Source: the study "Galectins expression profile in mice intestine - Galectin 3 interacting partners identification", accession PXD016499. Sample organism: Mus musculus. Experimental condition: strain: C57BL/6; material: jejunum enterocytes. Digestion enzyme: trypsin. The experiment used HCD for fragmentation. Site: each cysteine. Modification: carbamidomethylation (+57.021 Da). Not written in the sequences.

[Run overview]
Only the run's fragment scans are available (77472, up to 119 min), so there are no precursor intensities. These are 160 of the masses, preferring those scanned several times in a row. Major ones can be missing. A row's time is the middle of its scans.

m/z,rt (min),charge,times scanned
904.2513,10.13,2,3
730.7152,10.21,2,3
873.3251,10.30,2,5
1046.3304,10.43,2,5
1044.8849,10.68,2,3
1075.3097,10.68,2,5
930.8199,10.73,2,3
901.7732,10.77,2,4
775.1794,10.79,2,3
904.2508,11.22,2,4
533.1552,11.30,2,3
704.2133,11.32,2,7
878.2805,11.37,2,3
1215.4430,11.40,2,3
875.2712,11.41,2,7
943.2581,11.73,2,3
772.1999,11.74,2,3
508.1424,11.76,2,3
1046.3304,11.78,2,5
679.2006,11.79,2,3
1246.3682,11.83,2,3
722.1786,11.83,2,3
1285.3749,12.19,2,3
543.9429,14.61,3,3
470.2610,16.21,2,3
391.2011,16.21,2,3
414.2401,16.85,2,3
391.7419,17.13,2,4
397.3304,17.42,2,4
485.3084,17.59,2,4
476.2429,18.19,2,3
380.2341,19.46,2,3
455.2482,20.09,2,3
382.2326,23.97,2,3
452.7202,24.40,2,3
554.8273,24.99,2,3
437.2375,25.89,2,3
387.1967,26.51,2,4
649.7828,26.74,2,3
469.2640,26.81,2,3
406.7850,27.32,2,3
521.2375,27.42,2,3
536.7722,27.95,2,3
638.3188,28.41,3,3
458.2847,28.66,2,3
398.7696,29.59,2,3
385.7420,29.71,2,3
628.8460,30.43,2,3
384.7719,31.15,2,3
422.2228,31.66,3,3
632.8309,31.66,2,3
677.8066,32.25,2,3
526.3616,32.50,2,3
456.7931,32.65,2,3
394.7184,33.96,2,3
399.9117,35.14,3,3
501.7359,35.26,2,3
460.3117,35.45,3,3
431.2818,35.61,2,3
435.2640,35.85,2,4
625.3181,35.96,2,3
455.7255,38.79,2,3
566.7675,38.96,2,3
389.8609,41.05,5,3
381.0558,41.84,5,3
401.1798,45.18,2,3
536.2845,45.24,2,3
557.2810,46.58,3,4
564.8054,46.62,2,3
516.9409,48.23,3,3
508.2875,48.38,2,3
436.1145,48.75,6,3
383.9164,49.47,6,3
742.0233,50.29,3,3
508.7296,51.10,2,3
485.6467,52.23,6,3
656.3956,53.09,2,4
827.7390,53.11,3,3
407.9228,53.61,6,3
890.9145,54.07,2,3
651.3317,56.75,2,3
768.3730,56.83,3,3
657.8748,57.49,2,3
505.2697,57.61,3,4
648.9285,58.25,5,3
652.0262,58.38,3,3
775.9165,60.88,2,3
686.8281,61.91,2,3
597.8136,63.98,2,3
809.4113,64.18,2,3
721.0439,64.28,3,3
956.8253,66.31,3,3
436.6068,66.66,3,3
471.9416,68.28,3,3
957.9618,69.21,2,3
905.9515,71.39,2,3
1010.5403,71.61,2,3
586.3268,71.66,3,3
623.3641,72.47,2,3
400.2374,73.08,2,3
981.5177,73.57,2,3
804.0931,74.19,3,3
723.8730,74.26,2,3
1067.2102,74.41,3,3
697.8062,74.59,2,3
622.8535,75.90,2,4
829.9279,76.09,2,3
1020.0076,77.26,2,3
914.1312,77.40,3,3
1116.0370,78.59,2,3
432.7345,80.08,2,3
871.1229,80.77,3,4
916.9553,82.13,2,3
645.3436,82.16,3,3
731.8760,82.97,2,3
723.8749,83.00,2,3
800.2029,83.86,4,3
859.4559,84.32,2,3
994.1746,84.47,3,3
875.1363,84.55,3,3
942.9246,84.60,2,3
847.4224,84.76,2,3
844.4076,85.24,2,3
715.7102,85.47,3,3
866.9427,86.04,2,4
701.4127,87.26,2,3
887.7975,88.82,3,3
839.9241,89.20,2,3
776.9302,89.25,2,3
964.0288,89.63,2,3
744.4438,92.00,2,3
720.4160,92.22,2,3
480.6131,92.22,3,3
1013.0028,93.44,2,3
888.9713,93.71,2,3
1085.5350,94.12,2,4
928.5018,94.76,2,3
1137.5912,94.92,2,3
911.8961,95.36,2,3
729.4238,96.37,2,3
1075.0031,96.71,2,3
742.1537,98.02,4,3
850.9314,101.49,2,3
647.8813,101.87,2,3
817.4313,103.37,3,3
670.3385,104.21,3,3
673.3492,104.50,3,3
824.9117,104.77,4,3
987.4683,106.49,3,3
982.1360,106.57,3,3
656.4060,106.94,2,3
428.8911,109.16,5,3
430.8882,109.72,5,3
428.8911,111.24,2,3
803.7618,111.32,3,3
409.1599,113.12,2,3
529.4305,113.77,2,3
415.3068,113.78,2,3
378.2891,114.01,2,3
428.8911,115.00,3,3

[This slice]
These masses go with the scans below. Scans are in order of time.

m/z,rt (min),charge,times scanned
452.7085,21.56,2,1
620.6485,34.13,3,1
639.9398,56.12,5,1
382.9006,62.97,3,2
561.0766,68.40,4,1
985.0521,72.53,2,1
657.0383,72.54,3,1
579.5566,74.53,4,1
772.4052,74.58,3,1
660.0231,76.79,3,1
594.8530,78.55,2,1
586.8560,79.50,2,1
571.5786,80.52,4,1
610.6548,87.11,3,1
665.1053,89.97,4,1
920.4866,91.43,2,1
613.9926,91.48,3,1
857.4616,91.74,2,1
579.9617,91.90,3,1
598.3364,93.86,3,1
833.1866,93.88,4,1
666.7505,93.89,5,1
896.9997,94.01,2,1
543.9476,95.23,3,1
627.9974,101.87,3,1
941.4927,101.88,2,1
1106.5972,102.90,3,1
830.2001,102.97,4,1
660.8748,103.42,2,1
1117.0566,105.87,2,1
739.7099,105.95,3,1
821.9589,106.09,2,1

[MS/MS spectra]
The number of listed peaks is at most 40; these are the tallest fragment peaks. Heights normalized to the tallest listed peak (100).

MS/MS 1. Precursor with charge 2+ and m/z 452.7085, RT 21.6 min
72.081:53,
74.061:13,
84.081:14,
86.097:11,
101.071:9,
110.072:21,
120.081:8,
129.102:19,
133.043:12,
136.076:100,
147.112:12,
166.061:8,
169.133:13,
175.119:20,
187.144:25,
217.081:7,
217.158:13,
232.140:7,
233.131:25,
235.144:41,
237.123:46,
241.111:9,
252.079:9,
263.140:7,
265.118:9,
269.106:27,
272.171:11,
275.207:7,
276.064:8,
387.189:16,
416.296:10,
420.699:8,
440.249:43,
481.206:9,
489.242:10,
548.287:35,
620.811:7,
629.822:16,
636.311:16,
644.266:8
Suggested sequence: MHFQEGR
Posterior probability: 98%
Peak identities: {"y1": 175.119, "y2": 232.140, "y4": 489.242, "y5": 636.311, "y6++": 387.189, "b2": 269.106, "a2": 241.111, "immonium Q": 101.071, "immonium H": 110.072, "immonium F": 120.081}

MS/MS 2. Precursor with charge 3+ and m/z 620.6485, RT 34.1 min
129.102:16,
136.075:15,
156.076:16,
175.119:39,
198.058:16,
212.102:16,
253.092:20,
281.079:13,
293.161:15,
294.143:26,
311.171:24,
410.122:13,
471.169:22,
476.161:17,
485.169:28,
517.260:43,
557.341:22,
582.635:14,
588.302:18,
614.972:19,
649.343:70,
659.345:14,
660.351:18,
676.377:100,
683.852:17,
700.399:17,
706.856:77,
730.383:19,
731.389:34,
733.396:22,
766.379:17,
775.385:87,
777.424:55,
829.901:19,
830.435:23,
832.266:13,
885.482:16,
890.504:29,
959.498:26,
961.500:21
Suggested sequence: no reliable match

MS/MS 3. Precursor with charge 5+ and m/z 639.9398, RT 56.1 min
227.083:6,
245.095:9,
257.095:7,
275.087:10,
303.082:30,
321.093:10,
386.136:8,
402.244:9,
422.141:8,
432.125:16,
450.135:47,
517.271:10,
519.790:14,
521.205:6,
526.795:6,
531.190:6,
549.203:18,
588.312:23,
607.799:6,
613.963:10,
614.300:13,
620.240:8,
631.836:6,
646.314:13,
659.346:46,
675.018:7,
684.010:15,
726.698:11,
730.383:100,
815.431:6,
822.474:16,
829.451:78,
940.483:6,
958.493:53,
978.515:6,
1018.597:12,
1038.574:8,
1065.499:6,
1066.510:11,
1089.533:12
Suggested sequence: AGR[Methyl]GETTKPEEGTERPEPIQPVTLNLSFK
Posterior probability: 20%
Lower-ranked matches: AGRGETTK[Methyl]PEEGTERPEPIQPVTLNLSFK (confidence 15%)
These differ only in where the modification sits.
Peak identities for the leading candidate: {"y7": 822.474, "y9": 1018.597, "b8": 815.431, "b12++": 614.300, "b17+++": 613.963, "b18+++": 646.314, "b19+++": 684.010, "b20++": 1089.533, "b20+++": 726.698}

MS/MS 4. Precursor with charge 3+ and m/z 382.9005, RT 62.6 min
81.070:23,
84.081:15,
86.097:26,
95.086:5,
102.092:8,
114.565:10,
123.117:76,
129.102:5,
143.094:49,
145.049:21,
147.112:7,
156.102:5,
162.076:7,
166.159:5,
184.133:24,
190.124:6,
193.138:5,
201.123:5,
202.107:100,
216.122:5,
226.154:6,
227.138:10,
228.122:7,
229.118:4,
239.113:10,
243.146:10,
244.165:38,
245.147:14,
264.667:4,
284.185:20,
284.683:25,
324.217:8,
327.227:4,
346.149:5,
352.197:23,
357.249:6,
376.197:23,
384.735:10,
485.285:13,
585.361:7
Suggested sequence: THLPIDLLPK
Posterior probability: 99%
Peak identities: {"y1": 147.112, "y2": 244.165, "y3": 357.249, "y5": 585.361, "b2": 239.113, "b3": 352.197, "y1-H2O": 129.102, "y2-H2O": 226.154, "y2-NH3": 227.138, "b4-H2O++": 216.122, "immonium K-NH3": 84.081, "immonium L/I": 86.097}

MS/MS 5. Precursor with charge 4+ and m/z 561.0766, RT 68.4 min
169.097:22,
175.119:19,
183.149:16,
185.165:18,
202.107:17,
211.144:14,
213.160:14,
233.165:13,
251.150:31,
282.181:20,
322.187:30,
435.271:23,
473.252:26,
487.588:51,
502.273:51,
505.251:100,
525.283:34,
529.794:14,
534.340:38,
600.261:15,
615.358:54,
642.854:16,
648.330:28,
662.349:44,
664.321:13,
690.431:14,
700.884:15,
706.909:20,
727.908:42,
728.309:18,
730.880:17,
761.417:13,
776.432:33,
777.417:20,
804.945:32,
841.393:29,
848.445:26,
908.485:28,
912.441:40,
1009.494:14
Suggested sequence: LHALVVGPGLGRDDLLLNNVR
Posterior probability: 99%
Peak identities: {"y1": 175.119, "y4": 502.273, "y5": 615.358, "y11++": 642.854, "y13++": 727.908, "y14++": 776.432, "y15++": 804.945, "b2": 251.150, "b3": 322.187, "b4": 435.271, "b5": 534.340, "b7": 690.431, "b14++": 700.884}
Looks chimeric with: LPALQMFM[Oxidation]R, 2+, precursor 561.79. Ions: b2 211.144, b3 282.181, y4 600.261, y7 912.441, y8 1009.494

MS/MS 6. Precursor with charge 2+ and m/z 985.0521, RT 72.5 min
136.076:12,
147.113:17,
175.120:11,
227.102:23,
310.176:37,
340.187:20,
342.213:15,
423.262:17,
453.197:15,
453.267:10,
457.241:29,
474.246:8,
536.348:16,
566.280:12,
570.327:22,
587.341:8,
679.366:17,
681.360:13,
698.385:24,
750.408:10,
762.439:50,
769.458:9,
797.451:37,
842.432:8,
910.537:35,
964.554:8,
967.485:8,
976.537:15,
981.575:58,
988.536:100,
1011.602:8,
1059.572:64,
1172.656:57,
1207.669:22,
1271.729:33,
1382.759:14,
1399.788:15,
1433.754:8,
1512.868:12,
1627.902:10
Suggested sequence: KNVDLQVLAPEPELLYK
Posterior probability: 99%
Peak identities: {"y1": 147.113, "y2": 310.176, "y3": 423.262, "y4": 536.348, "y6": 762.439, "y8": 988.536, "y9": 1059.572, "y10": 1172.656, "y11": 1271.729, "y12": 1399.788, "y13": 1512.868, "y14": 1627.902, "b3": 342.213, "b4": 457.241, "b5": 570.327, "b6": 698.385, "b7": 797.451, "b8": 910.537, "b9": 981.575, "b11": 1207.669, "b13": 1433.754, "y12-NH3": 1382.759, "b6-NH3": 681.360, "b9-NH3": 964.554, "a7": 769.458, "precursor-NH3++": 976.537, "PE internal": 227.102, "PEL internal": 340.187, "PEPE internal": 453.197, "PEPEL internal": 566.280, "PEPELL internal": 679.366, "immonium Y": 136.076}

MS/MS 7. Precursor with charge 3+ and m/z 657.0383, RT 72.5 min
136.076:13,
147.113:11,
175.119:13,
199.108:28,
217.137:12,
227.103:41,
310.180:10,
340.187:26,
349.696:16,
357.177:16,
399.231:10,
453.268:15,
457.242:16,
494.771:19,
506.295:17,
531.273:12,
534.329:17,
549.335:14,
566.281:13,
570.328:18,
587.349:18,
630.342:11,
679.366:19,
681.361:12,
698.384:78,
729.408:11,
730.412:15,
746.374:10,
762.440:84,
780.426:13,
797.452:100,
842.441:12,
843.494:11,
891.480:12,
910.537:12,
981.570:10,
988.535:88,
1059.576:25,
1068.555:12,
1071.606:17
The same neutral mass as scan 6, at another charge and at about the same time. The peaks in common include that scan's b7, b8, b9, y1, y2, y6, y8 and y9.
Suggested sequence: KNVDLQVLAPEPELLYK
Posterior probability: 99%
Peak identities: {"y1": 147.113, "y2": 310.180, "y6": 762.440, "y7": 891.480, "y8": 988.535, "y8++": 494.771, "y9": 1059.576, "b4": 457.242, "b5": 570.328, "b6": 698.384, "b6++": 349.696, "b7": 797.452, "b7++": 399.231, "b8": 910.537, "b9": 981.570, "b6-NH3": 681.361, "b7-NH3": 780.426, "PE-CO internal": 199.108, "PE internal": 227.103, "PEL internal": 340.187, "DLQ internal": 357.177, "PELL internal": 453.268, "PEPEL internal": 566.281, "PEPELL internal": 679.366, "immonium Y": 136.076}

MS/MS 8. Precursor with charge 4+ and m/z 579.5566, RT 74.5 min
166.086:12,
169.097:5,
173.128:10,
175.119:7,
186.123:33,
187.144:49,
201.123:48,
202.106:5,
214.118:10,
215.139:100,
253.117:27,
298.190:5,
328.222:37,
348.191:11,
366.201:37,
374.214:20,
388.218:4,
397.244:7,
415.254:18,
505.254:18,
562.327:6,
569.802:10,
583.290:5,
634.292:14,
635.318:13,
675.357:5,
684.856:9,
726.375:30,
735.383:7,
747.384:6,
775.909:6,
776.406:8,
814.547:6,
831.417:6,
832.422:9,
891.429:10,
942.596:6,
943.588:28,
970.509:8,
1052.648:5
Suggested sequence: VTFRLDTHPAMVTVLEMGAAR
Posterior probability: 99%
Peak identities: {"y1": 175.119, "y4": 374.214, "y5": 505.254, "y6": 634.292, "y7": 747.384, "b2": 201.123, "b3": 348.191, "b8": 970.509, "b10++": 569.802, "b11++": 635.318, "b12++": 684.856, "b13++": 735.383, "b13-H2O++": 726.375, "b14-H2O++": 775.909, "b14-NH3++": 776.406, "a2": 173.128}

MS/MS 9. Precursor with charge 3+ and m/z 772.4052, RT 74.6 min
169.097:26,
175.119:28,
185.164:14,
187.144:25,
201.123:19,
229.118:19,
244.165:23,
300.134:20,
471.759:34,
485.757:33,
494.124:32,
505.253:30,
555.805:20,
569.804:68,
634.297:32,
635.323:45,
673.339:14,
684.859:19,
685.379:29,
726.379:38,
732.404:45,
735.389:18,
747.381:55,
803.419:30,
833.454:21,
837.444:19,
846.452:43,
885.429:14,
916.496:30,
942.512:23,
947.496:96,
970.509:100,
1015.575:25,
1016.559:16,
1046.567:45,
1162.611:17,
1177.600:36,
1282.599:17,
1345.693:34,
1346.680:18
The same neutral mass as scan 8, at another charge and at about the same time. Recurring here: scan 8's b10++, b11++, b12++, b13++, y1, y5, y6 and y7.
Suggested sequence: VTFRLDTHPAMVTVLEMGAAR
Posterior probability: 99%
Peak identities: {"y1": 175.119, "y5": 505.253, "y6": 634.297, "y7": 747.381, "y8": 846.452, "y9": 947.496, "y10": 1046.567, "y11": 1177.600, "y13": 1345.693, "b2": 201.123, "b6": 732.404, "b7": 833.454, "b8": 970.509, "b8++": 485.757, "b10++": 569.804, "b11++": 635.323, "b12++": 684.859, "b13++": 735.389, "b13-H2O++": 726.379, "a8": 942.512, "PA internal": 169.097, "LD internal": 229.118}

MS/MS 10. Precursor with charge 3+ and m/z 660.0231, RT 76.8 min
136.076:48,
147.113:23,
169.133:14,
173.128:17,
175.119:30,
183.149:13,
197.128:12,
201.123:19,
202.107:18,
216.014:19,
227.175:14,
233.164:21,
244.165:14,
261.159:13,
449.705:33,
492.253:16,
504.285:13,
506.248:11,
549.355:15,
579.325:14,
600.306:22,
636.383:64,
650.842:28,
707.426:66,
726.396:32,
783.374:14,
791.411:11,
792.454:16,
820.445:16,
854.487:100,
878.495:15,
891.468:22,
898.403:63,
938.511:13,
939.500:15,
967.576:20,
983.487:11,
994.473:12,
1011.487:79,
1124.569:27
Suggested sequence: FGVEHNVDIIFASFVRK
Posterior probability: 99%
Peak identities: {"y1": 147.113, "y4": 549.355, "y5": 636.383, "y6": 707.426, "y7": 854.487, "y8": 967.576, "b7": 783.374, "b8": 898.403, "b8++": 449.705, "b9": 1011.487, "b9++": 506.248, "b10": 1124.569, "b9-NH3": 994.473, "a9": 983.487, "II internal": 227.175, "IF-CO internal": 233.164, "IF internal": 261.159}

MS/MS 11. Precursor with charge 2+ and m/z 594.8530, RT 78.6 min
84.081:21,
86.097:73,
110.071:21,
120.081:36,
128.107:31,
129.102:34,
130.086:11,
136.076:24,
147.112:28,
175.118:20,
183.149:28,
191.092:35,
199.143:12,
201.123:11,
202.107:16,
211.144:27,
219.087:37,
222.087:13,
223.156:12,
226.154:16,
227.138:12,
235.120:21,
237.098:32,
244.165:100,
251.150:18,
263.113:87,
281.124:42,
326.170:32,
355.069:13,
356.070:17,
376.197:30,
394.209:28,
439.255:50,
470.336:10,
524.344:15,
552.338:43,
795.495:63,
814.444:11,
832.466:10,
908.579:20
Relative to scan 4, this peptide measures about 42.01 Da heavier. The peaks in common include scan 4's y1 and y2. Moved by the same mass: that scan's b2 to 281.124, b3 to 394.209.
Suggested sequence: [Acetyl]-THLPIDLLPK
Posterior probability: 85%
Peak identities: {"y1": 147.112, "y2": 244.165, "y4": 470.336, "y7": 795.495, "y8": 908.579, "b2": 281.124, "b3": 394.209, "y1-H2O": 129.102, "y1-NH3": 130.086, "y2-H2O": 226.154, "y2-NH3": 227.138, "b2-H2O": 263.113, "b3-H2O": 376.197, "b7-H2O": 814.444, "LP-CO internal": 183.149, "LP internal": 211.144, "HL-CO internal": 223.156, "HL internal": 251.150, "PID internal": 326.170, "LPID internal": 439.255, "PIDLL internal": 552.338, "immonium K-NH3": 84.081, "immonium L/I": 86.097, "immonium H": 110.071}

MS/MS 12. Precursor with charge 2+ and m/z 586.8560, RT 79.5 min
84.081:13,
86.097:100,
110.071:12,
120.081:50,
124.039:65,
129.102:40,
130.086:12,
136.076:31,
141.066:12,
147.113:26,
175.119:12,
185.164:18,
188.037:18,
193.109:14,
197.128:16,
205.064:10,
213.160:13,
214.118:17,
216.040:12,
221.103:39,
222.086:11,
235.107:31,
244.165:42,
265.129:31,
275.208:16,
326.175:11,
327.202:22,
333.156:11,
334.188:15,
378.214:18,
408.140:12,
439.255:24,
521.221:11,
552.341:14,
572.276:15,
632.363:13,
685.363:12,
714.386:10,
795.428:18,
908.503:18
Suggested sequence: [Delta:H(2)C(2)]-THLPIDLLPK
Posterior probability: 35%
Peak identities: {"y1": 147.113, "y2": 244.165, "b2": 265.129, "b3": 378.214, "y1-H2O": 129.102, "y1-NH3": 130.086, "b6-H2O": 685.363, "LPID internal": 439.255, "PIDLL internal": 552.341, "immonium K-NH3": 84.081, "immonium L/I": 86.097, "immonium H": 110.071}

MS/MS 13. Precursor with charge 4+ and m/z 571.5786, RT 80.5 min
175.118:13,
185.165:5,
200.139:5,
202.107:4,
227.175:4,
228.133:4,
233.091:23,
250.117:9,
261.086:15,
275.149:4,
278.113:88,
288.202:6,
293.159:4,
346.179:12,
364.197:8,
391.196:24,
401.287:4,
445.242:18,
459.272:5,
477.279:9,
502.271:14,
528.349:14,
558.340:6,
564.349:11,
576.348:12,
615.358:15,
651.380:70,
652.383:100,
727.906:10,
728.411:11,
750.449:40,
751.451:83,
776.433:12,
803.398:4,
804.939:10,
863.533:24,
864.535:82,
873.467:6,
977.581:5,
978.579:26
Suggested sequence: [Acetyl]-LHALVVGPGLGRDDLLLNNVR
Posterior probability: 35%
Peak identities: {"y1": 175.118, "y4": 502.271, "y5": 615.358, "y13++": 727.906, "y14++": 776.433, "y15++": 804.939, "b2": 293.159, "b3": 364.197, "b4": 477.279, "b5": 576.348, "b2-H2O": 275.149, "b4-H2O": 459.272, "b5-H2O": 558.340, "y13++ isotope": 728.411}

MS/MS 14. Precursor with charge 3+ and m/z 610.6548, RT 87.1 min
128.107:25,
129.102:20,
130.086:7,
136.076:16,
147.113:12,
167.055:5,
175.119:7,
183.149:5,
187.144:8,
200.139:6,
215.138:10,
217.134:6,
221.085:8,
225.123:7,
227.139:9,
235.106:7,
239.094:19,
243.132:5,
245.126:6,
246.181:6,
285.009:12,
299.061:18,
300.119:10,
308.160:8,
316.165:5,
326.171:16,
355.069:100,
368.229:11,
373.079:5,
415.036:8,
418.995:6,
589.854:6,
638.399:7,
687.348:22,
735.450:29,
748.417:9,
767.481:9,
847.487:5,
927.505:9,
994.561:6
Suggested sequence: [Acetyl]-LSTLPSDFCGLTHLVK
Posterior probability: 40%
Peak identities: {"y1": 147.113, "y2": 246.181, "y7": 767.481, "y8": 927.505, "y12++": 687.348, "b2": 243.132, "y1-H2O": 129.102, "y1-NH3": 130.086, "b2-H2O": 225.123, "b3-H2O": 326.171, "a1": 128.107, "a2": 215.138, "PSD internal": 300.119}

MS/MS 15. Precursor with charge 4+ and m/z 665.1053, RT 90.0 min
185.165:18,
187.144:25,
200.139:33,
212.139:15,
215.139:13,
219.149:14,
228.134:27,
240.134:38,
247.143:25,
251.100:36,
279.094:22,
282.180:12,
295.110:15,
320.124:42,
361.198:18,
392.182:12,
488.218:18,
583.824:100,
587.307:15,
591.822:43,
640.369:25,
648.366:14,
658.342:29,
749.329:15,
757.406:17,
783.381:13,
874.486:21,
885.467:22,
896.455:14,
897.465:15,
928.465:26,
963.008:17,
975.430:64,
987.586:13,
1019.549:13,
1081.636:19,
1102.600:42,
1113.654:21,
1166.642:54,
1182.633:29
Suggested sequence: DYLVQIFQELTLHKPTQAVPCR as its M+1 isotope
Posterior probability: 60%
Peak identities: {"y8": 928.465, "y16++": 963.008, "y17++": 1019.549, "b2": 279.094, "b3": 392.182, "a2": 251.100}

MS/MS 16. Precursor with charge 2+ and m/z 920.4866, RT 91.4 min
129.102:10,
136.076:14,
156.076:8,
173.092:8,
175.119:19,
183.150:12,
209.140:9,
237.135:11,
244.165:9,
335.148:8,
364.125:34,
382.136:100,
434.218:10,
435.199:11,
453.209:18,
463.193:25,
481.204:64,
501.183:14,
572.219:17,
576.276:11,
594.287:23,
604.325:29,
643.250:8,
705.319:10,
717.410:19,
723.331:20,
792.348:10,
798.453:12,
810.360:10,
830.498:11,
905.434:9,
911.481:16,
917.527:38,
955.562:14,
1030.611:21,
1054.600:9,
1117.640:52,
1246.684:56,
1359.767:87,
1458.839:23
Suggested sequence: EDHVLESLSLLGLVCR
Posterior probability: 99%
Peak identities: {"y1": 175.119, "y2": 335.148, "y3": 434.218, "y5": 604.325, "y6": 717.410, "y7": 830.498, "y8": 917.527, "y9": 1030.611, "y10": 1117.640, "y11": 1246.684, "y12": 1359.767, "y13": 1458.839, "y14++": 798.453, "b3": 382.136, "b4": 481.204, "b5": 594.287, "b6": 723.331, "b7": 810.360, "b3-H2O": 364.125, "b4-H2O": 463.193, "b5-H2O": 576.276, "b6-H2O": 705.319, "b7-H2O": 792.348, "b8-H2O": 905.434, "a4": 453.209, "precursor-H2O++": 911.481, "HV-CO internal": 209.140, "HV internal": 237.135}

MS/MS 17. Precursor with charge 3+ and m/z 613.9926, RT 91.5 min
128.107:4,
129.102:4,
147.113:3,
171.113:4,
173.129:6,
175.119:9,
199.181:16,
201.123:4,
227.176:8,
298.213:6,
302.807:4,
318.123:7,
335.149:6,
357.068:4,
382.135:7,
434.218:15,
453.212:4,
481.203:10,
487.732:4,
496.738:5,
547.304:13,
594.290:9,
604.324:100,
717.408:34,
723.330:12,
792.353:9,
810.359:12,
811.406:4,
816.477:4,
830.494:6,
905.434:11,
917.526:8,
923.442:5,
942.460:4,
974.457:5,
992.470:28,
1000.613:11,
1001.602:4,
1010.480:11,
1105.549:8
The same neutral mass as scan 16, in a different charge state and at about the same time. Shared peaks include that scan's b7, y1, y2, y3, y5, y6, y7 and y8.
Suggested sequence: EDHVLESLSLLGLVCR
Posterior probability: 99%
Peak identities: {"y1": 175.119, "y2": 335.149, "y3": 434.218, "y4": 547.304, "y5": 604.324, "y6": 717.408, "y7": 830.494, "y8": 917.526, "b3": 382.135, "b4": 481.203, "b5": 594.290, "b6": 723.330, "b7": 810.359, "b8": 923.442, "b9": 1010.480, "y2-NH3": 318.123, "b7-H2O": 792.353, "b8-H2O": 905.434, "b9-H2O": 992.470, "b9-H2O++": 496.738, "b10-H2O": 1105.549, "a4": 453.212, "LG internal": 171.113, "SL-CO internal": 173.129, "LL-CO internal": 199.181, "SL internal": 201.123, "LL internal": 227.176}

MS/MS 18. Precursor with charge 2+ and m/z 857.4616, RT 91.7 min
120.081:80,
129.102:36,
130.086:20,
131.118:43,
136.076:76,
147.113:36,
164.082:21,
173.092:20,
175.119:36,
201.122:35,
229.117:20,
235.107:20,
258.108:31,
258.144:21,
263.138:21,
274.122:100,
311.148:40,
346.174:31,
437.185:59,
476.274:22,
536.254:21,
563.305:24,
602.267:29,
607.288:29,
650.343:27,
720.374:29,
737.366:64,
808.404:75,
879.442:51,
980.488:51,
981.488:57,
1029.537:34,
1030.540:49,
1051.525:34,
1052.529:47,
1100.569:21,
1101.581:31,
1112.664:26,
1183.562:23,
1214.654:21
Suggested sequence: [Delta:H(2)C(2)]-HFYQPIWTLVGAGAK
Posterior probability: 30%
Peak identities: {"y1": 147.113, "y11": 1112.664, "b1": 164.082, "b2": 311.148, "b4": 602.267, "b12++": 720.374, "y1-H2O": 129.102, "y1-NH3": 130.086, "y2-NH3": 201.122, "y3-NH3": 258.144, "b7-H2O": 980.488, "immonium F": 120.081, "immonium Y": 136.076, "b7-H2O isotope": 981.488}

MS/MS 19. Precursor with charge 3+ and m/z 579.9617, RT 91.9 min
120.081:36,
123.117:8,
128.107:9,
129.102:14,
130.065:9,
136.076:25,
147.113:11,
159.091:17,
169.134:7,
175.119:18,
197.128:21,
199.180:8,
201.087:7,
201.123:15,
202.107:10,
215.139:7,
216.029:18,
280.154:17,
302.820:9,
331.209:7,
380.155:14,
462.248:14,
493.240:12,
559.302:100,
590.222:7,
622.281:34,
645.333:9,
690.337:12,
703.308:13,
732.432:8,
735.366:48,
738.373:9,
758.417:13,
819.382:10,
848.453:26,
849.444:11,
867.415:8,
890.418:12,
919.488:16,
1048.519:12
Suggested sequence: [Acetyl]-AEHLELLAEMPMVGR
Posterior probability: 99%
Peak identities: {"y1": 175.119, "y3": 331.209, "y4": 462.248, "y5": 559.302, "y5++": 280.154, "y6": 690.337, "y7": 819.382, "y8": 890.418, "b3": 380.155, "b4": 493.240, "b5": 622.281, "b6": 735.366, "b7": 848.453, "b8": 919.488, "b9": 1048.519, "AE internal": 201.087}

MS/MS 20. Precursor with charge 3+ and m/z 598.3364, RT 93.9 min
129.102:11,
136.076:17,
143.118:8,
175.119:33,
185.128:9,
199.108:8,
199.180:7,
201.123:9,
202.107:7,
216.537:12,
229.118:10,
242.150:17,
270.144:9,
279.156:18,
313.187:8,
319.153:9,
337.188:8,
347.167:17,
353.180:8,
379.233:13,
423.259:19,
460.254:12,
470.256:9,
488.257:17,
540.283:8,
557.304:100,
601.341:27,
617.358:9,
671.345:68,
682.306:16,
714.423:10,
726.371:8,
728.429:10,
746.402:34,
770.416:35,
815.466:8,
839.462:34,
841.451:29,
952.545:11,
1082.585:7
Suggested sequence: LDLQQIGALAVNPLGDR
Posterior probability: 99%
Peak identities: {"y1": 175.119, "y3": 347.167, "y4": 460.254, "y5": 557.304, "y5++": 279.156, "y6": 671.345, "y7": 770.416, "y8": 841.451, "y11": 1082.585, "b2": 229.118, "b4": 470.256, "b8": 839.462, "b9": 952.545, "y5-NH3": 540.283, "a2": 201.123, "AL internal": 185.128, "LQ internal": 242.150, "GALA internal": 313.187}

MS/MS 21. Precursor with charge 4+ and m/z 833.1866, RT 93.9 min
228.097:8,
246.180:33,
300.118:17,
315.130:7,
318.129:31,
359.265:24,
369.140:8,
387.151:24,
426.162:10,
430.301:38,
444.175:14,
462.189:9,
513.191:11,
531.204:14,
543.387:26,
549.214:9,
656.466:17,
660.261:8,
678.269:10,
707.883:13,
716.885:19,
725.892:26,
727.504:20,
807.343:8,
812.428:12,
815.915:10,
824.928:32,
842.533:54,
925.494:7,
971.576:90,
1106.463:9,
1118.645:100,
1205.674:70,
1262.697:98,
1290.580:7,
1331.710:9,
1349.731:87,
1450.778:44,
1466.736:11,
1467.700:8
Suggested sequence: GRDLEQILTQYTAFVKPAFEEFCLPTKK
Posterior probability: 60%
Peak identities: {"y12": 1466.736, "b7": 812.428, "b8": 925.494}
Looks chimeric with: SETSGSFEDALLAIVK, 2+, precursor 833.93. Ions: y2 246.180, b3 318.129, y3 359.265, y4 430.301, y5 543.387, b6 549.214, y6 656.466, y7 727.504, y8 842.533, y9 971.576, y10 1118.645, y11 1205.674, y12 1262.697, y13 1349.731, y14 1450.778

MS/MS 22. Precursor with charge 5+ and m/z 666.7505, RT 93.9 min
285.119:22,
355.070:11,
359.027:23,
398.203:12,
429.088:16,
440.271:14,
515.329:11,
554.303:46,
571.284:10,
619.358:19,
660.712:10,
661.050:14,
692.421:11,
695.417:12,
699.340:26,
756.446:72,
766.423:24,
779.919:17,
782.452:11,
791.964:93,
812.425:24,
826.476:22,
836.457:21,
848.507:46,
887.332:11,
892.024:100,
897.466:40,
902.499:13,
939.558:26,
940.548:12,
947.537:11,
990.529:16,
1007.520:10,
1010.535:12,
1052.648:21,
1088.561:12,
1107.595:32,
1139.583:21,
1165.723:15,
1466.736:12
Suggested sequence: GRDLEQILTQYTAFVKPAFEEFCLPTKK
Posterior probability: 60%
Peak identities: {"y12": 1466.736, "y18++": 1088.561, "b5": 571.284, "b6": 699.340, "b7": 812.425, "b7-NH3++": 398.203}
Looks chimeric with: ILPIMFPALYR, 2+, precursor 667.39. Ions: y5 619.358, y6 766.423, y7 897.466, y9 1107.595

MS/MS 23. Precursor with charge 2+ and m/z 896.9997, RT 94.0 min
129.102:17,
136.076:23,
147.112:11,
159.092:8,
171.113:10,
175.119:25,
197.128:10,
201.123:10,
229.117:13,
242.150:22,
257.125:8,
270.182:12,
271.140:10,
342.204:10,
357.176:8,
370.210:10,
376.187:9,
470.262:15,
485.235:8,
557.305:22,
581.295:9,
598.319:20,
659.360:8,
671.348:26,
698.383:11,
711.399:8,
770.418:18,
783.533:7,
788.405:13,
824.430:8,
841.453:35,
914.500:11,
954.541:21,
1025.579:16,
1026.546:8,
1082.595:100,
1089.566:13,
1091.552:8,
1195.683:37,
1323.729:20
Same neutral mass as scan 20, in a different charge state and at about the same time. The peaks in common include scan 20's b2, b4, y1, y5, y6, y7, y8 and y11.
Suggested sequence: LDLQQIGALAVNPLGDR
Posterior probability: 99%
Peak identities: {"y1": 175.119, "y5": 557.305, "y6": 671.348, "y7": 770.418, "y8": 841.453, "y9": 954.541, "y10": 1025.579, "y11": 1082.595, "y12": 1195.683, "y13": 1323.729, "b2": 229.117, "b3": 342.204, "b4": 470.262, "b5": 598.319, "b6": 711.399, "y8-NH3": 824.430, "b5-NH3": 581.295, "a2": 201.123, "IG internal": 171.113, "LQ internal": 242.150, "QQ internal": 257.125, "DLQ internal": 357.176, "LQQ internal": 370.210, "DLQQ internal": 485.235}

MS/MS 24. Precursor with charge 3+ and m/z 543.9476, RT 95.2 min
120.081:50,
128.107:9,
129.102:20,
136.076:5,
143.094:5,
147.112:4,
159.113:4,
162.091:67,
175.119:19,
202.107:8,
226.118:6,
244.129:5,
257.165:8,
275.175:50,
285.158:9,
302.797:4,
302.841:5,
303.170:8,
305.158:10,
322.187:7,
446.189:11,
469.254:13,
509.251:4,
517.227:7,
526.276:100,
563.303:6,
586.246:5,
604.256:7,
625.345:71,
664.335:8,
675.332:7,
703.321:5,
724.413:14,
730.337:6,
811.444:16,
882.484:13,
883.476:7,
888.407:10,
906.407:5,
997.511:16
Suggested sequence: [Acetyl]-FISDKDASVVGFFR
Posterior probability: 85%
Peak identities: {"y1": 175.119, "y2": 322.187, "y3": 469.254, "y4": 526.276, "y5": 625.345, "y6": 724.413, "y7": 811.444, "y8": 882.484, "y9": 997.511, "y10++": 563.303, "y12++": 664.335, "b2": 303.170, "y2-NH3": 305.158, "y4-NH3": 509.251, "b2-H2O": 285.158, "b6-H2O": 730.337, "b8-H2O": 888.407, "a1": 162.091, "a2": 275.175, "DK internal": 244.129, "SDKD internal": 446.189, "immonium F": 120.081}

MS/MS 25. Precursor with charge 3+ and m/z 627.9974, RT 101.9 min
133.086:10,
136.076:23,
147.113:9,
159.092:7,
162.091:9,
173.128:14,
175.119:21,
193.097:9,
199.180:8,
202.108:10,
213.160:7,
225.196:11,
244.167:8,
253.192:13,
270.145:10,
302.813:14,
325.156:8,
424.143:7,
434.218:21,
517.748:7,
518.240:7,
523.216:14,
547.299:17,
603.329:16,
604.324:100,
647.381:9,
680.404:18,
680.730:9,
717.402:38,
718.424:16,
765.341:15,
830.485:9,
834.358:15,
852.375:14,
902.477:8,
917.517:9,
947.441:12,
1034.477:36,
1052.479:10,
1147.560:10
Compared with scan 16, the neutral mass is about 42.01 Da heavier. Recurring here: that scan's y1, y3, y5, y6, y7 and y8. Shifted by that mass: scan 16's b3 to 424.143, b4 to 523.216, b6 to 765.341, b7 to 852.375.
Suggested sequence: [Acetyl]-EDHVLESLSLLGLVCR
Posterior probability: 80%
Peak identities: {"y1": 175.119, "y3": 434.218, "y4": 547.299, "y5": 604.324, "y6": 717.402, "y7": 830.485, "y8": 917.517, "b3": 424.143, "b4": 523.216, "b6": 765.341, "b7": 852.375, "b9": 1052.479, "b7-H2O": 834.358, "b8-H2O": 947.441, "b9-H2O": 1034.477, "b9-H2O++": 517.748, "b10-H2O": 1147.560, "VL internal": 213.160}

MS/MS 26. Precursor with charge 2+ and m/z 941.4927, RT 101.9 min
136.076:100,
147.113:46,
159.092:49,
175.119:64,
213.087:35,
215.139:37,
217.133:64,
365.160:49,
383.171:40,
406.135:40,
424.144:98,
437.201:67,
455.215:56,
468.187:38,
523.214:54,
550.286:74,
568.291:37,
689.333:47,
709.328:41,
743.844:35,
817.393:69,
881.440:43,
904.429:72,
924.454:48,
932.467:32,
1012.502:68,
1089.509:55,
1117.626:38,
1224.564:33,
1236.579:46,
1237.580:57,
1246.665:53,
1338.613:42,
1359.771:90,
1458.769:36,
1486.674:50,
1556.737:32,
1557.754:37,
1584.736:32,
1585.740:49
Suggested sequence: [Acetyl]-EDHVLESLSLLGLVCR
Posterior probability: 30%
Peak identities: {"y1": 175.119, "y10": 1117.626, "y11": 1246.665, "y12": 1359.771, "b3": 424.144, "b4": 523.214, "b3-H2O": 406.135, "precursor-H2O++": 932.467}

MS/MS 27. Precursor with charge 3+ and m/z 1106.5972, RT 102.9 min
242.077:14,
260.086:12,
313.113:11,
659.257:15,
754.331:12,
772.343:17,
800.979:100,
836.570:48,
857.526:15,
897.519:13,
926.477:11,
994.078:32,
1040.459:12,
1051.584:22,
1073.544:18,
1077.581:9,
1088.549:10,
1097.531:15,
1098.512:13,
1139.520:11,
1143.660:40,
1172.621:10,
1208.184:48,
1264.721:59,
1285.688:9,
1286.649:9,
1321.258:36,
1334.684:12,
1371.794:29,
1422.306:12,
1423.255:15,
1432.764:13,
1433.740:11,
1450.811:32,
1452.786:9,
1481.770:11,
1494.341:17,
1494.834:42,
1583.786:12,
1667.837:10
Suggested sequence: DGSASGTTLLEALDCILPPTRPTDKPLRLPL
Posterior probability: 90%
Peak identities: {"y7": 836.570, "y14++": 800.979, "y15++": 857.526, "y17++": 994.078, "y18++": 1051.584, "y20++": 1143.660, "y21++": 1208.184, "y22++": 1264.721, "y23++": 1321.258, "y24++": 1371.794, "y25++": 1422.306, "y26++": 1450.811, "y27++": 1494.341, "b3": 260.086, "b3-H2O": 242.077, "b4-H2O": 313.113, "b8-H2O": 659.257, "b9-H2O": 772.343, "y27++ isotope": 1494.834}

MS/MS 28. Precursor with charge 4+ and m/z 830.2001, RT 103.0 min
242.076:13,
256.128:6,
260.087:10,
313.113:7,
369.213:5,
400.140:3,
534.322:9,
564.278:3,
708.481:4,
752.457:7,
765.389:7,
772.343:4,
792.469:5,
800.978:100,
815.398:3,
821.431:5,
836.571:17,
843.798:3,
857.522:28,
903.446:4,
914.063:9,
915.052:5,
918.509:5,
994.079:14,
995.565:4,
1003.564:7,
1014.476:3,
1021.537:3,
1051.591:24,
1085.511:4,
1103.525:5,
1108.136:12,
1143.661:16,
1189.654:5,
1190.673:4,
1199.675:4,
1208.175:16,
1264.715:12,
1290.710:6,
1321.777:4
The same neutral mass as scan 27, at another charge and at about the same time. The peaks in common include scan 27's y7, y14++, y15++, y17++, y18++, y20++, y21++ and y22++.
Suggested sequence: DGSASGTTLLEALDCILPPTRPTDKPLRLPL
Posterior probability: 90%
Peak identities: {"y6": 708.481, "y7": 836.571, "y13++": 752.457, "y14++": 800.978, "y14+++": 534.322, "y15++": 857.522, "y16++": 914.063, "y17++": 994.079, "y18++": 1051.591, "y19++": 1108.136, "y20++": 1143.661, "y21++": 1208.175, "y22++": 1264.715, "b3": 260.087, "b10": 903.446, "b12": 1103.525, "y14-NH3++": 792.469, "b3-H2O": 242.076, "b4-H2O": 313.113, "b9-H2O": 772.343, "b11-H2O": 1014.476, "b12-H2O": 1085.511}

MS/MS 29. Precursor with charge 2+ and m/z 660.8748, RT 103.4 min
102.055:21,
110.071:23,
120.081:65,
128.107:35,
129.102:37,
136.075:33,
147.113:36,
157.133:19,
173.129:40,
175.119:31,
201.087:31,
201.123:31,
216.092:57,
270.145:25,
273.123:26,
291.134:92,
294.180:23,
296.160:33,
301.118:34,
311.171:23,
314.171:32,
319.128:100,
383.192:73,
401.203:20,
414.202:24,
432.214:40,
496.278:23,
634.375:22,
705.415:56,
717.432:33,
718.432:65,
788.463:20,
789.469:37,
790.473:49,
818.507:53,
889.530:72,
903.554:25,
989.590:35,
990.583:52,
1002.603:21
Suggested sequence: unknown

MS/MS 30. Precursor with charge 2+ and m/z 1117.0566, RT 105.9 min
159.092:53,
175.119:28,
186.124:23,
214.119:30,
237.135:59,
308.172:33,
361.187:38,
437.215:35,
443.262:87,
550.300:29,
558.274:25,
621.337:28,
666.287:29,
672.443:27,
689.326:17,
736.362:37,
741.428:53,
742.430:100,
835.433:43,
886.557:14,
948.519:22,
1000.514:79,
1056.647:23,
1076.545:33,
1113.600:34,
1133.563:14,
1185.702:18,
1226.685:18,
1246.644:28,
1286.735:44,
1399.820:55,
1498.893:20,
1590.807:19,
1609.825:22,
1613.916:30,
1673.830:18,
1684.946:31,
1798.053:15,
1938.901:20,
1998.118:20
Suggested sequence: NVFLSPMSISSALAM[Oxidation]VFM[Oxidation]GAK
Posterior probability: 40%
Lower-ranked matches: NVFLSPM[Oxidation]SISSALAM[Oxidation]VFMGAK (confidence 10%); NVFLSPM[Oxidation]SISSALAMVFM[Oxidation]GAK (confidence 10%)
These differ only in where the modification sits.
Peak identities for the leading candidate: {"b2": 214.119, "b3": 361.187, "b10": 1076.545, "a2": 186.124}

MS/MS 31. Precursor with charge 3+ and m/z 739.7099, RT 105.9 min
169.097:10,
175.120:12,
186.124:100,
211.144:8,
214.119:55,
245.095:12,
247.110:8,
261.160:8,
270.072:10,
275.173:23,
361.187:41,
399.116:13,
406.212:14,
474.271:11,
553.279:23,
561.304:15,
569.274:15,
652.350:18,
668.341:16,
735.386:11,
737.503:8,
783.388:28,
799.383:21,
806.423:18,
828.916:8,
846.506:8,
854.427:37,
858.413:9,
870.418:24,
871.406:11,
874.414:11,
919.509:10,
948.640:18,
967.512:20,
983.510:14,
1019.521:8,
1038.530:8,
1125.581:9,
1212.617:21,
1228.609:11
Suggested sequence: NVFLSPM[Oxidation]SISSALAMVFMGAK
Posterior probability: 98%
Peak identities: {"y3": 275.173, "y4": 406.212, "y5": 553.279, "y6": 652.350, "y7": 783.388, "y8": 854.427, "y9": 967.512, "y11": 1125.581, "y12": 1212.617, "y16++": 828.916, "b2": 214.119, "b3": 361.187, "b4": 474.271, "b5": 561.304, "b8-H2O": 874.414, "a2": 186.124, "PM[Oxidation] internal": 245.095, "FL internal": 261.160}

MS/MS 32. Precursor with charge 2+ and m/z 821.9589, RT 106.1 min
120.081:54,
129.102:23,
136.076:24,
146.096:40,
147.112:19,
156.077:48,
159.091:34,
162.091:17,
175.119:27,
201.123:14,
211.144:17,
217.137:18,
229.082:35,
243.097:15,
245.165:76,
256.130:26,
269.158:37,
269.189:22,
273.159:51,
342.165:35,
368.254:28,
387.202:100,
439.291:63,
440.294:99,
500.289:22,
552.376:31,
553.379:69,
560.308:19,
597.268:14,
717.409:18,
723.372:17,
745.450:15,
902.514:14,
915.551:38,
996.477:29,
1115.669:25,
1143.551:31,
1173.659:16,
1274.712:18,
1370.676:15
Suggested sequence: [Acetyl]-ADIWSLGITAIELAK
Posterior probability: 40%
Peak identities: {"y1": 147.112, "y7": 745.450, "y9": 915.551, "y11": 1115.669, "b2": 229.082, "b3": 342.165, "y1-H2O": 129.102, "y2-NH3": 201.123, "b5-H2O": 597.268, "immonium W": 159.091}

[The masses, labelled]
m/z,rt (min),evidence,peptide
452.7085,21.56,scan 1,MHFQEGR
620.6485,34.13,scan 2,unknown
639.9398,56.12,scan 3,AGR[Methyl]GETTKPEEGTERPEPIQPVTLNLSFK (only a guess)
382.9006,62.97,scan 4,THLPIDLLPK
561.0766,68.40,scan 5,LHALVVGPGLGRDDLLLNNVR
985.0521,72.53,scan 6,KNVDLQVLAPEPELLYK
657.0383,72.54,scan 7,KNVDLQVLAPEPELLYK
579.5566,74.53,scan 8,VTFRLDTHPAMVTVLEMGAAR
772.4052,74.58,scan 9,VTFRLDTHPAMVTVLEMGAAR
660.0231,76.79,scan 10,FGVEHNVDIIFASFVRK
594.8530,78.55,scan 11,[Acetyl]-THLPIDLLPK
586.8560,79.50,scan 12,[Delta:H(2)C(2)]-THLPIDLLPK (only a guess)
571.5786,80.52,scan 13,[Acetyl]-LHALVVGPGLGRDDLLLNNVR (only a guess)
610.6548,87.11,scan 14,[Acetyl]-LSTLPSDFCGLTHLVK (only a guess)
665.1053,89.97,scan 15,DYLVQIFQELTLHKPTQAVPCR as its M+1 isotope (uncertain)
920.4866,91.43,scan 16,EDHVLESLSLLGLVCR
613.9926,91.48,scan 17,EDHVLESLSLLGLVCR
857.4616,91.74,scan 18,[Delta:H(2)C(2)]-HFYQPIWTLVGAGAK (only a guess)
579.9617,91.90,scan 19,[Acetyl]-AEHLELLAEMPMVGR
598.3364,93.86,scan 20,LDLQQIGALAVNPLGDR
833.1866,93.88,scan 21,GRDLEQILTQYTAFVKPAFEEFCLPTKK (uncertain)
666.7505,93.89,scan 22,GRDLEQILTQYTAFVKPAFEEFCLPTKK (uncertain)
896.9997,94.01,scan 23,LDLQQIGALAVNPLGDR
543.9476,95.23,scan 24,[Acetyl]-FISDKDASVVGFFR
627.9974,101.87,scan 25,[Acetyl]-EDHVLESLSLLGLVCR (uncertain)
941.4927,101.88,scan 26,[Acetyl]-EDHVLESLSLLGLVCR (only a guess)
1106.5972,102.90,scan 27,DGSASGTTLLEALDCILPPTRPTDKPLRLPL
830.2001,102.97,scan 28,DGSASGTTLLEALDCILPPTRPTDKPLRLPL
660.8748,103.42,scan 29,unknown
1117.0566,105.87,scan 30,NVFLSPMSISSALAM[Oxidation]VFM[Oxidation]GAK (only a guess)
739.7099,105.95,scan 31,NVFLSPM[Oxidation]SISSALAMVFMGAK
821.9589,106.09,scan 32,[Acetyl]-ADIWSLGITAIELAK (only a guess)